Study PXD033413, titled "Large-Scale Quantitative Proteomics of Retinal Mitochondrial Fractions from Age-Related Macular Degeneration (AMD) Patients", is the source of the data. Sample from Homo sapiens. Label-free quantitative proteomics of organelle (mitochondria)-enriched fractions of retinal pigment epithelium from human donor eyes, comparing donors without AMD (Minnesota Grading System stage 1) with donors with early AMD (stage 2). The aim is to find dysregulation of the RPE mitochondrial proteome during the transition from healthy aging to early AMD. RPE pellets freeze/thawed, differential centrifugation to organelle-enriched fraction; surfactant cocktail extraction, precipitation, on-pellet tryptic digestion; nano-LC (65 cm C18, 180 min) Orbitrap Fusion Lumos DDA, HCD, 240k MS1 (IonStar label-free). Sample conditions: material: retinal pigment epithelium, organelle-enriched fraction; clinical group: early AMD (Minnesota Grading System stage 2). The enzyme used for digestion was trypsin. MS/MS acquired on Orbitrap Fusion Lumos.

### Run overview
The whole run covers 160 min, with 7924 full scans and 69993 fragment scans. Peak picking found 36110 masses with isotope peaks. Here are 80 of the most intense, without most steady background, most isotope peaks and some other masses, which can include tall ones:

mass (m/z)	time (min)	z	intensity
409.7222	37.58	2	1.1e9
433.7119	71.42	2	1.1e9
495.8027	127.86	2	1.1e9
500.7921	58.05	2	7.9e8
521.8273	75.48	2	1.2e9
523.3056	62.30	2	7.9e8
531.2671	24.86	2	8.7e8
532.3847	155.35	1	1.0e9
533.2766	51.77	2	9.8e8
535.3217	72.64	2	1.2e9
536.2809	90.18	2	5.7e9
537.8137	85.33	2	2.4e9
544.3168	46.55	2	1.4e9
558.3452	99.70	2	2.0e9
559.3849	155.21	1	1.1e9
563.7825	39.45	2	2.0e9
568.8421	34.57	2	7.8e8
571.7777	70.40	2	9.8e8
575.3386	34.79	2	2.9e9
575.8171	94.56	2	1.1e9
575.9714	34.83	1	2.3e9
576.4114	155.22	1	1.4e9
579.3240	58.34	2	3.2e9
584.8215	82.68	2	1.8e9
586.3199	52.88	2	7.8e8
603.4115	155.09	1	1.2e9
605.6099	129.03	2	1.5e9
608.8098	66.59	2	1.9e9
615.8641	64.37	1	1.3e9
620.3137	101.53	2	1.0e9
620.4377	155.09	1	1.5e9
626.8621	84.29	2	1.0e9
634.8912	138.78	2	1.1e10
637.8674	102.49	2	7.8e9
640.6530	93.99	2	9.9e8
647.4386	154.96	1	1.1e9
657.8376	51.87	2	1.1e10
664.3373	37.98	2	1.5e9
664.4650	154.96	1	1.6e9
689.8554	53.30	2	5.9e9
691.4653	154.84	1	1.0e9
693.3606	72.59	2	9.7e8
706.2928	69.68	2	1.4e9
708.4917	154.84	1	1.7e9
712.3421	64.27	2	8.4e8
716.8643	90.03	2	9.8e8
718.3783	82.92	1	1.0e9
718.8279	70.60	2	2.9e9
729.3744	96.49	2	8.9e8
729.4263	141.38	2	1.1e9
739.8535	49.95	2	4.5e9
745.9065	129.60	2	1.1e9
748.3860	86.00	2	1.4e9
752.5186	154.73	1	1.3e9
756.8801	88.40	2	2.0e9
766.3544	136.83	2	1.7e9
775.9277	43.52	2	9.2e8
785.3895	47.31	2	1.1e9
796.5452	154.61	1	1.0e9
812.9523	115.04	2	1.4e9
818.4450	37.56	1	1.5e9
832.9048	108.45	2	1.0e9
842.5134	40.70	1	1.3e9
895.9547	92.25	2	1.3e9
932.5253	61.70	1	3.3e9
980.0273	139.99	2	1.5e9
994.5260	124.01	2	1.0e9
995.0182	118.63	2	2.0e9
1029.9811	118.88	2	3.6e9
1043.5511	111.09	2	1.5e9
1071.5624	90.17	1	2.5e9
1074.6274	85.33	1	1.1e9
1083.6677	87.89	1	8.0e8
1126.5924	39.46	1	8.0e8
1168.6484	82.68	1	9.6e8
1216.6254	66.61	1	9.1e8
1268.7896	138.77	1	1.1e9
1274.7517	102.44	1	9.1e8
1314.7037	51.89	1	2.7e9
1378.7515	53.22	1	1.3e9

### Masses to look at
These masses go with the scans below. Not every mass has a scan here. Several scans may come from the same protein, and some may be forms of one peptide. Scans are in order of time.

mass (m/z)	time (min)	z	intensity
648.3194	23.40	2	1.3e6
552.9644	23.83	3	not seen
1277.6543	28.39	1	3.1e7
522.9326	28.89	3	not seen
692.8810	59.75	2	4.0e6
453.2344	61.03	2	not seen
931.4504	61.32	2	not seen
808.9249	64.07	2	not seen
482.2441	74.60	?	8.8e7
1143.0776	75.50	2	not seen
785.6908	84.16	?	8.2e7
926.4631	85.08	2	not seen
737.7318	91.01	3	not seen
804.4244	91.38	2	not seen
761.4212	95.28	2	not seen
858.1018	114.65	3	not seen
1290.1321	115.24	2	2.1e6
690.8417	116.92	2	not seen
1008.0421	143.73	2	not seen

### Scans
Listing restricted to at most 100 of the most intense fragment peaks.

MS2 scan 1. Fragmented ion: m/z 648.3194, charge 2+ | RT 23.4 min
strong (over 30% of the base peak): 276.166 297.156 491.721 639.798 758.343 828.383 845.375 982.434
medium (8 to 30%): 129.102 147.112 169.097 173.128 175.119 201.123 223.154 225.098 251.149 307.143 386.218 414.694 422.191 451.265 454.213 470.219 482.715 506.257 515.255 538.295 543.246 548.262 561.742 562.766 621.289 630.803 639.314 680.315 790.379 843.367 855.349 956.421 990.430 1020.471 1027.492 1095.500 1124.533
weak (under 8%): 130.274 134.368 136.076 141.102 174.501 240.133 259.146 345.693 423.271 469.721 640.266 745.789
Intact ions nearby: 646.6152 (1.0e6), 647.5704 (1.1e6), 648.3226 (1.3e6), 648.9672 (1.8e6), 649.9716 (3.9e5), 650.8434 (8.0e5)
Labelled peaks:
173.128 a2
175.119 y1
201.123 b2
223.154 int LH-28
225.098 int HS
251.149 int LH
276.166 y2
423.271 a4
451.265 b4
482.715 y8-18(2+)
491.721 y8(2+)
506.257 y4
538.295 b5
548.262 y9(2+)
621.289 y5
639.314 parent-18(2+)
758.343 y6
790.379 b7
845.375 y7
982.434 y8
1020.471 b9
Top hit: SLLHSHDTETR, probability 0.99
From: Guanine nucleotide-exchange factor SEC12 (PREB, Q9HCU5)

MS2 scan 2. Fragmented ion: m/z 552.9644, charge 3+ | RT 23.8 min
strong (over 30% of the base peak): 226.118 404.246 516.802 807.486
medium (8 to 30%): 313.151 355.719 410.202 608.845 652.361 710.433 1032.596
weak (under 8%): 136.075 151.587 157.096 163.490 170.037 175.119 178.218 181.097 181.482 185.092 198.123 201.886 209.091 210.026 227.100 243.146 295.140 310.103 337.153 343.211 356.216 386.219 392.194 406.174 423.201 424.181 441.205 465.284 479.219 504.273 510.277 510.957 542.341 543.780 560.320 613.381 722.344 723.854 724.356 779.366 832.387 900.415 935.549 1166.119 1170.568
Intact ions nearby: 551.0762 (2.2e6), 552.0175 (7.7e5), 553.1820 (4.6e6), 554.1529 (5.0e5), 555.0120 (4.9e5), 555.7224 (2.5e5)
Labelled peaks:
157.096 int SP-28
175.119 y1
185.092 int SP
198.123 a3
226.118 b3
295.140 int PQS-18
313.151 int PQS
337.153 b4-17
343.211 y3
355.719 y7(2+)
404.246 y8(2+)
410.202 int PQSP
423.201 b5-18
424.181 b5-17
441.205 b5
465.284 int PPAAK
510.277 y16(3+)
516.802 y11(2+)
542.341 y5
560.320 y12(2+)
608.845 y13(2+)
613.381 y6
652.361 y14(2+)
710.433 y7
722.344 b8
779.366 b9
807.486 y8
832.387 b10-18
935.549 y10
1032.596 y11
Top hit: AGPQSPSPGAPPAAKPAR, probability 0.99
From: Tetraspanin-10 (TSPAN10, Q9H1Z9)

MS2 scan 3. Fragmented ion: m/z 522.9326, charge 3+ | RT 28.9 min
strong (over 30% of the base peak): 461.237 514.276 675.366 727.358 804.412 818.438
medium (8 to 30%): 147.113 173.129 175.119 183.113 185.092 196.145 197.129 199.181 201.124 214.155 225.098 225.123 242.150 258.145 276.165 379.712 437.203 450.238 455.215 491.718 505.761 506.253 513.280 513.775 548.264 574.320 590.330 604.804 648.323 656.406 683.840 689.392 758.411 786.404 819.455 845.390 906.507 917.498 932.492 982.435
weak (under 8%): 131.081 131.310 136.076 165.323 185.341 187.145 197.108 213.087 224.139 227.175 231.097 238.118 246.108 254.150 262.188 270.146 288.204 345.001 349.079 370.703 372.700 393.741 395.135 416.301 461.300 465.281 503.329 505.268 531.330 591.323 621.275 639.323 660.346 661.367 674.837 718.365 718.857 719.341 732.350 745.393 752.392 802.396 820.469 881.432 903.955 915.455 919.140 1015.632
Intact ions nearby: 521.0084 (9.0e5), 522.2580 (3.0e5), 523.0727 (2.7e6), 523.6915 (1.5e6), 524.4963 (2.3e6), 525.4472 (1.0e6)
Against scan 1, the neutral mass is about 271.15 Da heavier. The peaks in common include that scan's y1, y2, y4, y5, y8, y8(2+) and y9(2+).
Labelled peaks:
173.129 a2
175.119 y1
183.113 b2-18
201.124 b2
246.108 int SAS
254.150 b3-18
276.165 y2
491.718 y8(2+)
506.253 y4
548.264 y9(2+)
604.804 y10(2+)
621.275 y5
639.323 y11-18(2+)
648.323 y11(2+)
674.837 y12-18(2+)
683.840 y12(2+)
727.358 y13(2+)
982.435 y8
Top hit: LSASLLHSHDTETR, probability 0.99
From: Guanine nucleotide-exchange factor SEC12 (PREB, Q9HCU5)
Probable second peptide in the scan: QLETLGQEK [z=2] - y1 147.113, b2 242.150, y4 461.237, y5 574.320, y6 675.366, y7 804.412, y8 917.498

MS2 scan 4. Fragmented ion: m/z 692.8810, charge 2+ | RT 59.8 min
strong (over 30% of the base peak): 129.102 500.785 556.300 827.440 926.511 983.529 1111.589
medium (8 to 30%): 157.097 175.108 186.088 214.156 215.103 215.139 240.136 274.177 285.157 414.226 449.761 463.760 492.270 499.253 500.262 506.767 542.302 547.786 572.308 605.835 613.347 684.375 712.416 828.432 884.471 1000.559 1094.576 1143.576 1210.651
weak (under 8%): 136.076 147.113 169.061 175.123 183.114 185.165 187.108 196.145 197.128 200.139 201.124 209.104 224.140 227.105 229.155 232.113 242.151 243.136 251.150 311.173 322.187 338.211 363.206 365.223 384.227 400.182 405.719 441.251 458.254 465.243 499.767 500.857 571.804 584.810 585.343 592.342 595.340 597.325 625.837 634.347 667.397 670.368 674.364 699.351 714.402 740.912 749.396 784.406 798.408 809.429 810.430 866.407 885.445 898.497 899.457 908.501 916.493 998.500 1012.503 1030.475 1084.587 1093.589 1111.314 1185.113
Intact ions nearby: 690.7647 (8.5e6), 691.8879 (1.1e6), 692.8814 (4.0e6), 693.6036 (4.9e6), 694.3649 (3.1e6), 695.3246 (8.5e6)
Labelled peaks:
136.076 imm. Y
157.097 y2-18
175.108 y2
186.088 int GQ
187.108 int VD-28
209.104 int AH
215.103 int VD
251.150 int HL
274.177 y3
285.157 int VGQ
322.187 int AHL
363.206 b3
384.227 y4-18
400.182 int DVGQ
414.226 b7(2+)
463.760 b8(2+)
465.243 int HLVD
492.270 b9(2+)
500.262 b4
547.786 b10-17(2+)
556.300 b10(2+)
595.340 b5-18
597.325 b11-17(2+)
605.835 b11(2+)
613.347 b5
625.837 b12-17(2+)
634.347 b12(2+)
684.375 parent-17(2+)
712.416 b6
809.429 b7-18
827.440 b7
908.501 b8-18
926.511 b8
983.529 b9
1094.576 b10-17
1111.589 b10
1210.651 b11
Top hit: KYAHLVDVGQVGV, probability 0.99
From: Methylmalonate-semialdehyde/malonate-semialdehyde dehydrogenase [acylating], mitochondrial (ALDH6A1, Q02252)

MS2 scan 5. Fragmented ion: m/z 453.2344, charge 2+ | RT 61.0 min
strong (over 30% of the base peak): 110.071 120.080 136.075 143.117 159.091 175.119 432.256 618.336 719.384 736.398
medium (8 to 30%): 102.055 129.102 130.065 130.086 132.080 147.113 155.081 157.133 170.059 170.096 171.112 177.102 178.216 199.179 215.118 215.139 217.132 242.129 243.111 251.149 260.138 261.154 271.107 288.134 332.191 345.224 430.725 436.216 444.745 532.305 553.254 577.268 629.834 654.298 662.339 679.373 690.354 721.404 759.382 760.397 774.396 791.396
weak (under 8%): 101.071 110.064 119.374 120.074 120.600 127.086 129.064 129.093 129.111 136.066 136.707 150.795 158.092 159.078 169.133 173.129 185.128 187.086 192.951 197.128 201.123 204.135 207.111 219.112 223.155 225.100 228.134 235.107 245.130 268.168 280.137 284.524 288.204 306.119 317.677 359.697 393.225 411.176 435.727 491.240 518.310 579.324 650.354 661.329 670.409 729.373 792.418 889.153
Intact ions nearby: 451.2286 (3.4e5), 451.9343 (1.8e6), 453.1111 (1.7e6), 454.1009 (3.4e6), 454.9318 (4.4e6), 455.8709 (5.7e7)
Labelled peaks:
158.092 y1-17
159.091 imm. W
175.119 y1
260.138 a2
288.134 b2
345.224 y3
432.256 y4
618.336 y5
719.384 y6
Top hit: WTWSAVR, probability 0.99
From: Transforming acidic coiled-coil-containing protein 1 (TACC1, O75410)

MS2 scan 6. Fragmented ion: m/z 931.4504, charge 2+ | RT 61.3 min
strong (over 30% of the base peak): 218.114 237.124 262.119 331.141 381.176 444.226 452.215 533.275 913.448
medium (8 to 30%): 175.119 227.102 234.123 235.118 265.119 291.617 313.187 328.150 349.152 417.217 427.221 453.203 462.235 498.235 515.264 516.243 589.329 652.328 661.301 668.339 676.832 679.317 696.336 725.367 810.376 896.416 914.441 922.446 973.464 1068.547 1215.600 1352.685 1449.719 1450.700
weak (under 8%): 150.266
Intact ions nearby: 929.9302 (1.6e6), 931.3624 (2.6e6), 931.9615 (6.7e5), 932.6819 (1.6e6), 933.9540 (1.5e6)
Labelled peaks: -
Top hit: no reliable match

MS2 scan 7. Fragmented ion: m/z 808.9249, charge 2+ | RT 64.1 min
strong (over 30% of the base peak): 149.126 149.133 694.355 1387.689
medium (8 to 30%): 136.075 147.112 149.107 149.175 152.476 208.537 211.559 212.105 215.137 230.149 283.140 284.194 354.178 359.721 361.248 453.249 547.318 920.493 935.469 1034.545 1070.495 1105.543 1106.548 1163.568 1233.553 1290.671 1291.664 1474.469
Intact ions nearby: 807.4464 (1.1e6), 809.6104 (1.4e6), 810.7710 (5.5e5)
Labelled peaks:
147.112 y1
230.149 b2
283.140 int PGQ
354.178 int PGQA
361.248 y3
547.318 y4
694.355 y12(2+)
935.469 y7
1034.545 y8
1290.671 y11
1291.664 y11+i
1387.689 y12
Top hit: TKPGQAVDC[Carbamidomethyl]IWTIK, probability 0.99
From: Neuropilin and tolloid-like protein 2 (NETO2, Q8NC67)

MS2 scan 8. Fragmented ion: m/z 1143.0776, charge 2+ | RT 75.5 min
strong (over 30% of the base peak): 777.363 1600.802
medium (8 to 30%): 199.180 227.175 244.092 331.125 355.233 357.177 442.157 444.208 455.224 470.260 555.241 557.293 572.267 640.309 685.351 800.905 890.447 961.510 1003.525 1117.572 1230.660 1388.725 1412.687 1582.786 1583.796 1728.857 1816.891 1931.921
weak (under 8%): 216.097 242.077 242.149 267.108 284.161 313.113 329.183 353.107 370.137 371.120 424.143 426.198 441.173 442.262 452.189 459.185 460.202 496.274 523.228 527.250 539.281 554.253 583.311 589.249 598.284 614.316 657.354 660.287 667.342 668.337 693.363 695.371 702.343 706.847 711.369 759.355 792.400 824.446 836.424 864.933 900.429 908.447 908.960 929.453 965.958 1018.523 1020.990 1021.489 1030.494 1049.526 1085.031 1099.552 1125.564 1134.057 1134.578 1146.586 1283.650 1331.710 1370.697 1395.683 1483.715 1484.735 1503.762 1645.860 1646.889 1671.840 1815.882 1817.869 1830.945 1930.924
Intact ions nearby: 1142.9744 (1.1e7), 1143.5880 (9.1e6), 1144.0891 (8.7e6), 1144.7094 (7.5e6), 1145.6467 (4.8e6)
Labelled peaks:
199.180 a2
216.097 int SGA
227.175 b2
242.149 int LQ
244.092 int QD
267.108 int HE
313.113 int QDS-18
329.183 int TLN
331.125 int QDS
355.233 b3
357.177 int LQD
442.262 a4
444.208 int LQDS
452.189 int GQHE
455.224 y4
460.202 int HGQH
470.260 b4
539.281 b5-18
557.293 b5
598.284 int PDGTLN
614.316 b6
640.309 y6
657.354 y12-18(2+)
667.342 b7-18
685.351 b7
759.355 y7-18
777.363 y7
792.400 y15-17(2+)
800.905 y15(2+)
836.424 y16(2+)
864.933 y17(2+)
890.447 y8
908.447 y18(2+)
965.958 y19(2+)
1003.525 y9
1020.990 y20-18(2+)
1021.489 y20-17(2+)
1099.552 y10-18
1117.572 y10
1134.057 parent-18(2+)
1134.578 parent-17(2+)
1230.660 y11
1331.710 y12
1370.697 y13-18
1388.725 y13
1503.762 y14
1582.786 y15-18
1583.796 y15-17
1600.802 y15
1645.860 b16
1671.840 y16
1728.857 y17
1815.882 y18
1816.891 y18+i
1830.945 b18
1930.924 y19
1931.921 y19+i
Top hit: LLQDSGAPDGTLNIIHGQHEAV, probability 0.99
From: Methylmalonate-semialdehyde/malonate-semialdehyde dehydrogenase [acylating], mitochondrial (ALDH6A1, Q02252)

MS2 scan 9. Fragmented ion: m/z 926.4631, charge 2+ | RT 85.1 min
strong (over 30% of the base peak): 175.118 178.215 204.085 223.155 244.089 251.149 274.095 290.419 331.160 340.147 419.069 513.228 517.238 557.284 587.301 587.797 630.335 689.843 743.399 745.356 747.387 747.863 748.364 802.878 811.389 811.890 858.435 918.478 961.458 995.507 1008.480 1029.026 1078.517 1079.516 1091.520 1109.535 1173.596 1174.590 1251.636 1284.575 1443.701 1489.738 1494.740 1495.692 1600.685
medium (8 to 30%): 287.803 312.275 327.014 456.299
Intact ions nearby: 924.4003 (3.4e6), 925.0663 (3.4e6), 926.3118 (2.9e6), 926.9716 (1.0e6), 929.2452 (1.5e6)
Labelled peaks:
331.160 b3
517.238 b4
557.284 y5-18
630.335 b5
689.843 b12(2+)
743.399 y7
745.356 b6
802.878 b14-17(2+)
811.389 b14(2+)
811.890 b14(2+)+i
858.435 b7
995.507 b8
1091.520 b9-18
1109.535 b9
Top hit: SDKWIDIHNPATNEVI, probability 0.99
From: Methylmalonate-semialdehyde/malonate-semialdehyde dehydrogenase [acylating], mitochondrial (ALDH6A1, Q02252)

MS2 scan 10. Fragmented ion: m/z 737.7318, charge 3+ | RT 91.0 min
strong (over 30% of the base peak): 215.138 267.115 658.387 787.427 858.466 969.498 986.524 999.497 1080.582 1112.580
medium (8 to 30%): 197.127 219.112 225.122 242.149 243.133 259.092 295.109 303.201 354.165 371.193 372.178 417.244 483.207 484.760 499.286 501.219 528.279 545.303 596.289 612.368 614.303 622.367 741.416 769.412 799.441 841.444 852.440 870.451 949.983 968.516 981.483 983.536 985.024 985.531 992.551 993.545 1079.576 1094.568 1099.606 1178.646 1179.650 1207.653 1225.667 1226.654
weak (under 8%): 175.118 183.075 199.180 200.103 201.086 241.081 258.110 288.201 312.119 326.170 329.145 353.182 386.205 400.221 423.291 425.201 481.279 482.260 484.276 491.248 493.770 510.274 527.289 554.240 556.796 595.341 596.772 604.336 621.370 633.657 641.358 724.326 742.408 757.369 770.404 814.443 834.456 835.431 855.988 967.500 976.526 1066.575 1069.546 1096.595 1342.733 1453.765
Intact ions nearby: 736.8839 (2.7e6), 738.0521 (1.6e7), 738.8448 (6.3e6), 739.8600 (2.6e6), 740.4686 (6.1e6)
Labelled peaks:
183.075 int AE-18
200.103 int QA
201.086 int AE
215.138 a2
225.122 b2-18
241.081 int EE-18
242.149 int IQ
243.133 b2
258.110 int QE
259.092 int EE
303.201 y3
329.145 int QAE
353.182 int QEL-18
354.165 b3-18
371.193 int QEL
372.178 b3
386.205 int KQE
400.221 y4-17
417.244 y4
483.207 b4-18
484.276 int QELI
484.760 y9-18(2+)
491.248 b8-18(2+)
493.770 y9(2+)
499.286 int ELKQ
501.219 b4
528.279 y5-17
545.303 y5
556.796 b9(2+)
596.289 b5-18
604.336 b10-18(2+)
614.303 b5
641.358 y6-17
658.387 y6
769.412 y7-18
770.404 y7-17
787.427 y7
799.441 y14(2+)
841.444 y8-17
852.440 b7-18
855.988 y15(2+)
858.466 y8
870.451 b7
968.516 y9-18
969.498 y9-17
976.526 y17-17(2+)
981.483 b8-18
985.024 y17(2+)
985.531 y17(2+)+i
986.524 y9
999.497 b8
1094.568 b9-18
1099.606 y10
1112.580 b9
1207.653 b10-18
1225.667 b10
Top hit: EIEELKQELIQAEIQNGVK, probability 0.99
From: Aminoacyl tRNA synthase complex-interacting multifunctional protein 1 (AIMP1, Q12904)
Probable second peptide in the scan: YMVSGTNVYGILR [z=2] - y1 175.118, y2 288.201, b2 295.109, y5 621.370, y9 992.551, y10 1079.576, y11 1178.646

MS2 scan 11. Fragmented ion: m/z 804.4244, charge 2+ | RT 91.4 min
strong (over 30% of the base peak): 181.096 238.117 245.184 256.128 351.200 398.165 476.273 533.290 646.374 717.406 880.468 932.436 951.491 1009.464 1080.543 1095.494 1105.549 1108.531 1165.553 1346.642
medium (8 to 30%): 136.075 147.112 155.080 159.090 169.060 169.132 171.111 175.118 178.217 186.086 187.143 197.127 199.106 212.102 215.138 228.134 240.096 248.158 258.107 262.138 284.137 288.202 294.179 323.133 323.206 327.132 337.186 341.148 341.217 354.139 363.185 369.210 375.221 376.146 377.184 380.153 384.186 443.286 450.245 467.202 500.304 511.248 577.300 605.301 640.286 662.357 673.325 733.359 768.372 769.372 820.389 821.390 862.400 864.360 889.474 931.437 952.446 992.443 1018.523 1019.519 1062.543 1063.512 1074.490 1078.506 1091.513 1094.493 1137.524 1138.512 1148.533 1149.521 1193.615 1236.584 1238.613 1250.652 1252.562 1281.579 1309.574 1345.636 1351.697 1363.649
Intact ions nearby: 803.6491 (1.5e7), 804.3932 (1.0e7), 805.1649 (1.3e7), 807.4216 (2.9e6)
Labelled peaks:
136.075 imm. Y
238.117 int GPT-18
245.184 y2
256.128 int GPT
369.210 int GPTI
443.286 y4
500.304 y5
673.325 b6-18
862.400 b8
992.443 b9-17
1009.464 b9
1080.543 a10
1091.513 b10-17
1108.531 b10
1148.533 b11-17
1165.553 b11
1345.636 b13-18
1346.642 b13-18+i
1363.649 b13
Top hit: VKGYENGNFVGPTII, probability 0.90
From: Methylmalonate-semialdehyde/malonate-semialdehyde dehydrogenase [acylating], mitochondrial (ALDH6A1, Q02252)

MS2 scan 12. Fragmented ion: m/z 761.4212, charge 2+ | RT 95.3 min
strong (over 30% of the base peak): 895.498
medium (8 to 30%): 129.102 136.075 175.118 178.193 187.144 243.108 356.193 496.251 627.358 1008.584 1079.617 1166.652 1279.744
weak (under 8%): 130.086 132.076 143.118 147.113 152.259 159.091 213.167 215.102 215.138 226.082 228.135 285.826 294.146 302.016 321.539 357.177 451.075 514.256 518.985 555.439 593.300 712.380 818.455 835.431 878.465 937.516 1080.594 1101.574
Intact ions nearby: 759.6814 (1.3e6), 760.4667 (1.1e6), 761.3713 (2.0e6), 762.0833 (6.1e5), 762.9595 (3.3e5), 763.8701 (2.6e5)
Labelled peaks:
175.118 y1
226.082 b2-17
228.135 int NL
243.108 b2
356.193 b3
496.251 b5-18
514.256 b5
878.465 y8-17
895.498 y8
1008.584 y9
1079.617 y10
1166.652 y11
1279.744 y12
Top hit: NQLSALPPELGNLR, probability 0.90
From: Protein scribble homolog (SCRIB, Q14160)

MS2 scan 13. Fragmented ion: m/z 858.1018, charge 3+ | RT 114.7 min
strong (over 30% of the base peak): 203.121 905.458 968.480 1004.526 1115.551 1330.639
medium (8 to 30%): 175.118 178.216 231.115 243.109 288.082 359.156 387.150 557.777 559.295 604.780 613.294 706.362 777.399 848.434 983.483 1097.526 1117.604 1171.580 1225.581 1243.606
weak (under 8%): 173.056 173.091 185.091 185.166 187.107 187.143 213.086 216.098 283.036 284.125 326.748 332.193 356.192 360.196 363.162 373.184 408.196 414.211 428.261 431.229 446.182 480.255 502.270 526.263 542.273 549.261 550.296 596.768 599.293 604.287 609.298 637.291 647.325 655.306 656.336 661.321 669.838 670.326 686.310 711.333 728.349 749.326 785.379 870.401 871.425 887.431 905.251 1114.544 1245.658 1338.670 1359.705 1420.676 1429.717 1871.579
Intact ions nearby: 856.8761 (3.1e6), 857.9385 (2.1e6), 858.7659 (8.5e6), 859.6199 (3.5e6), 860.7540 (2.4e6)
Labelled peaks:
175.118 y1
185.091 int PD-28
203.121 a2
213.086 int PD
216.098 int NT
231.115 b2
243.109 int NQ
284.125 int PDA
356.192 int LNQ
360.196 y3
414.211 y4-17
431.229 y4
502.270 y5
526.263 int PDANK
542.273 y6-17
559.295 y6
655.306 b12-18(2+)
706.362 y7
728.349 b13(2+)
777.399 y8
848.434 y9
905.458 y10
1004.526 y11
1114.544 y22-17(2+)
1117.604 y12
1171.580 y23(2+)
1245.658 y13
1359.705 y14
Top hit: VMPDANKENTLNQLVGAAFGAAGQR, probability 0.99
From: Methylmalonate-semialdehyde/malonate-semialdehyde dehydrogenase [acylating], mitochondrial (ALDH6A1, Q02252)

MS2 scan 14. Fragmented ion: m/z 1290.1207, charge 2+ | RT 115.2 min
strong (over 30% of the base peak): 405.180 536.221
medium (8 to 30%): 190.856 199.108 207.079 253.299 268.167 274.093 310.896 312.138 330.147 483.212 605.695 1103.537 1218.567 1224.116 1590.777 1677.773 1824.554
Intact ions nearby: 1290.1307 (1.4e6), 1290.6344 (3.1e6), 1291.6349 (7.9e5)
Labelled peaks:
199.108 int PT
207.079 y2
268.167 int PAV
312.138 int MPT-18
330.147 int MPT
405.180 y4
536.221 y5
1103.537 b9
1218.567 b10
1590.777 b14
Top hit: TITSQWKEEDATLSSPAVVMPTMG, probability 0.90
From: Methylmalonate-semialdehyde/malonate-semialdehyde dehydrogenase [acylating], mitochondrial (ALDH6A1, Q02252)

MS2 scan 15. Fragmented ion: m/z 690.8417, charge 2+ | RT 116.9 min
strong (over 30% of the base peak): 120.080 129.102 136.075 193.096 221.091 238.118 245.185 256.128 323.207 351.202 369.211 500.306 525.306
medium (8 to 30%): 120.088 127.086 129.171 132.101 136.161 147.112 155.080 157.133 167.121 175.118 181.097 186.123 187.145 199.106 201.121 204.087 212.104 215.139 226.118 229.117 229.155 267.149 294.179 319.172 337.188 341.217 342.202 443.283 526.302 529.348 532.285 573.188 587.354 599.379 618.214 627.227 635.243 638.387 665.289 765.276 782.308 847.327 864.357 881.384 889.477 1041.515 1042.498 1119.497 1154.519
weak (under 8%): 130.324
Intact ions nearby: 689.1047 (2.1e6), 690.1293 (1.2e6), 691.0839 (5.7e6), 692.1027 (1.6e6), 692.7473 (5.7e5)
Against scan 11, this peptide measures about 227.17 Da lighter. Recurring here: that scan's y2, y4 and y5. Shifted by that mass: that scan's b8 to 635.243 (b6 here), b9 to 782.308 (b7 here), b10 to 881.384 (b8 here).
Labelled peaks:
120.080 imm. F
132.101 y1
136.075 imm. Y
193.096 a2
221.091 b2
238.118 int GPT-18
245.185 y2
256.128 int GPT
369.211 int GPTI
443.283 y4
500.306 y5
599.379 y6
618.214 b6-17
635.243 b6
765.276 b7-17
782.308 b7
864.357 b8-17
881.384 b8
Top hit: GYENGNFVGPTII, probability 0.99
From: Methylmalonate-semialdehyde/malonate-semialdehyde dehydrogenase [acylating], mitochondrial (ALDH6A1, Q02252)

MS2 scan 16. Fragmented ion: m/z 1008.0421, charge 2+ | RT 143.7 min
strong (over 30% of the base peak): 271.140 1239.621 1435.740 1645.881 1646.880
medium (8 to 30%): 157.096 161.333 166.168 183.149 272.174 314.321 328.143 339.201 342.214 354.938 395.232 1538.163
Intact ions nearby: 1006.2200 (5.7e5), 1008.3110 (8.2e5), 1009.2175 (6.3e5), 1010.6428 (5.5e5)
Labelled peaks:
157.096 b2
271.140 b3
1239.621 y11
1435.740 y13
1645.881 y15
1646.880 y15+i
Top hit: GVNVPIPVPLPMFSFTGSR, probability 0.90
From: Methylmalonate-semialdehyde/malonate-semialdehyde dehydrogenase [acylating], mitochondrial (ALDH6A1, Q02252)

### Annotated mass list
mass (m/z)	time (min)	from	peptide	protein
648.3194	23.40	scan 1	SLLHSHDTETR	PREB
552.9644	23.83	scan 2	AGPQSPSPGAPPAAKPAR	TSPAN10
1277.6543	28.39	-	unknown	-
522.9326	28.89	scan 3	LSASLLHSHDTETR	PREB
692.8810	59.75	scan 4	KYAHLVDVGQVGV	ALDH6A1
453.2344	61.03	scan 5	WTWSAVR	TACC1
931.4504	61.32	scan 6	unknown	-
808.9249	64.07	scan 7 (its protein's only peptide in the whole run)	TKPGQAVDC[Carbamidomethyl]IWTIK	NETO2 (rests on one peptide)
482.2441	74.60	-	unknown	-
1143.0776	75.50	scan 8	LLQDSGAPDGTLNIIHGQHEAV	ALDH6A1
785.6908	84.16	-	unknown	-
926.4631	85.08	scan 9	SDKWIDIHNPATNEVI	ALDH6A1
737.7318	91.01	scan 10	EIEELKQELIQAEIQNGVK	AIMP1
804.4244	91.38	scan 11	VKGYENGNFVGPTII	ALDH6A1
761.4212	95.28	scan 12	NQLSALPPELGNLR	SCRIB
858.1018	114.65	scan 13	VMPDANKENTLNQLVGAAFGAAGQR	ALDH6A1
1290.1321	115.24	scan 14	TITSQWKEEDATLSSPAVVMPTMG	ALDH6A1
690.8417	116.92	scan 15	GYENGNFVGPTII	ALDH6A1
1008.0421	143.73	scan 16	GVNVPIPVPLPMFSFTGSR	ALDH6A1

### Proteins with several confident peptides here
- Scans 1 and 3: 2 peptides of Guanine nucleotide-exchange factor SEC12 (PREB, Q9HCU5). These scans cover residues 57-70 of its 417 residues.
- Scans 4, 8, 9, 11, 13, 14, 15 and 16: 8 peptides of Methylmalonate-semialdehyde/malonate-semialdehyde dehydrogenase [acylating], mitochondrial (ALDH6A1, Q02252). These scans cover residues 53-68, 224-245, 292-316, 390-404, 459-488 and 511-534 of its 535 residues.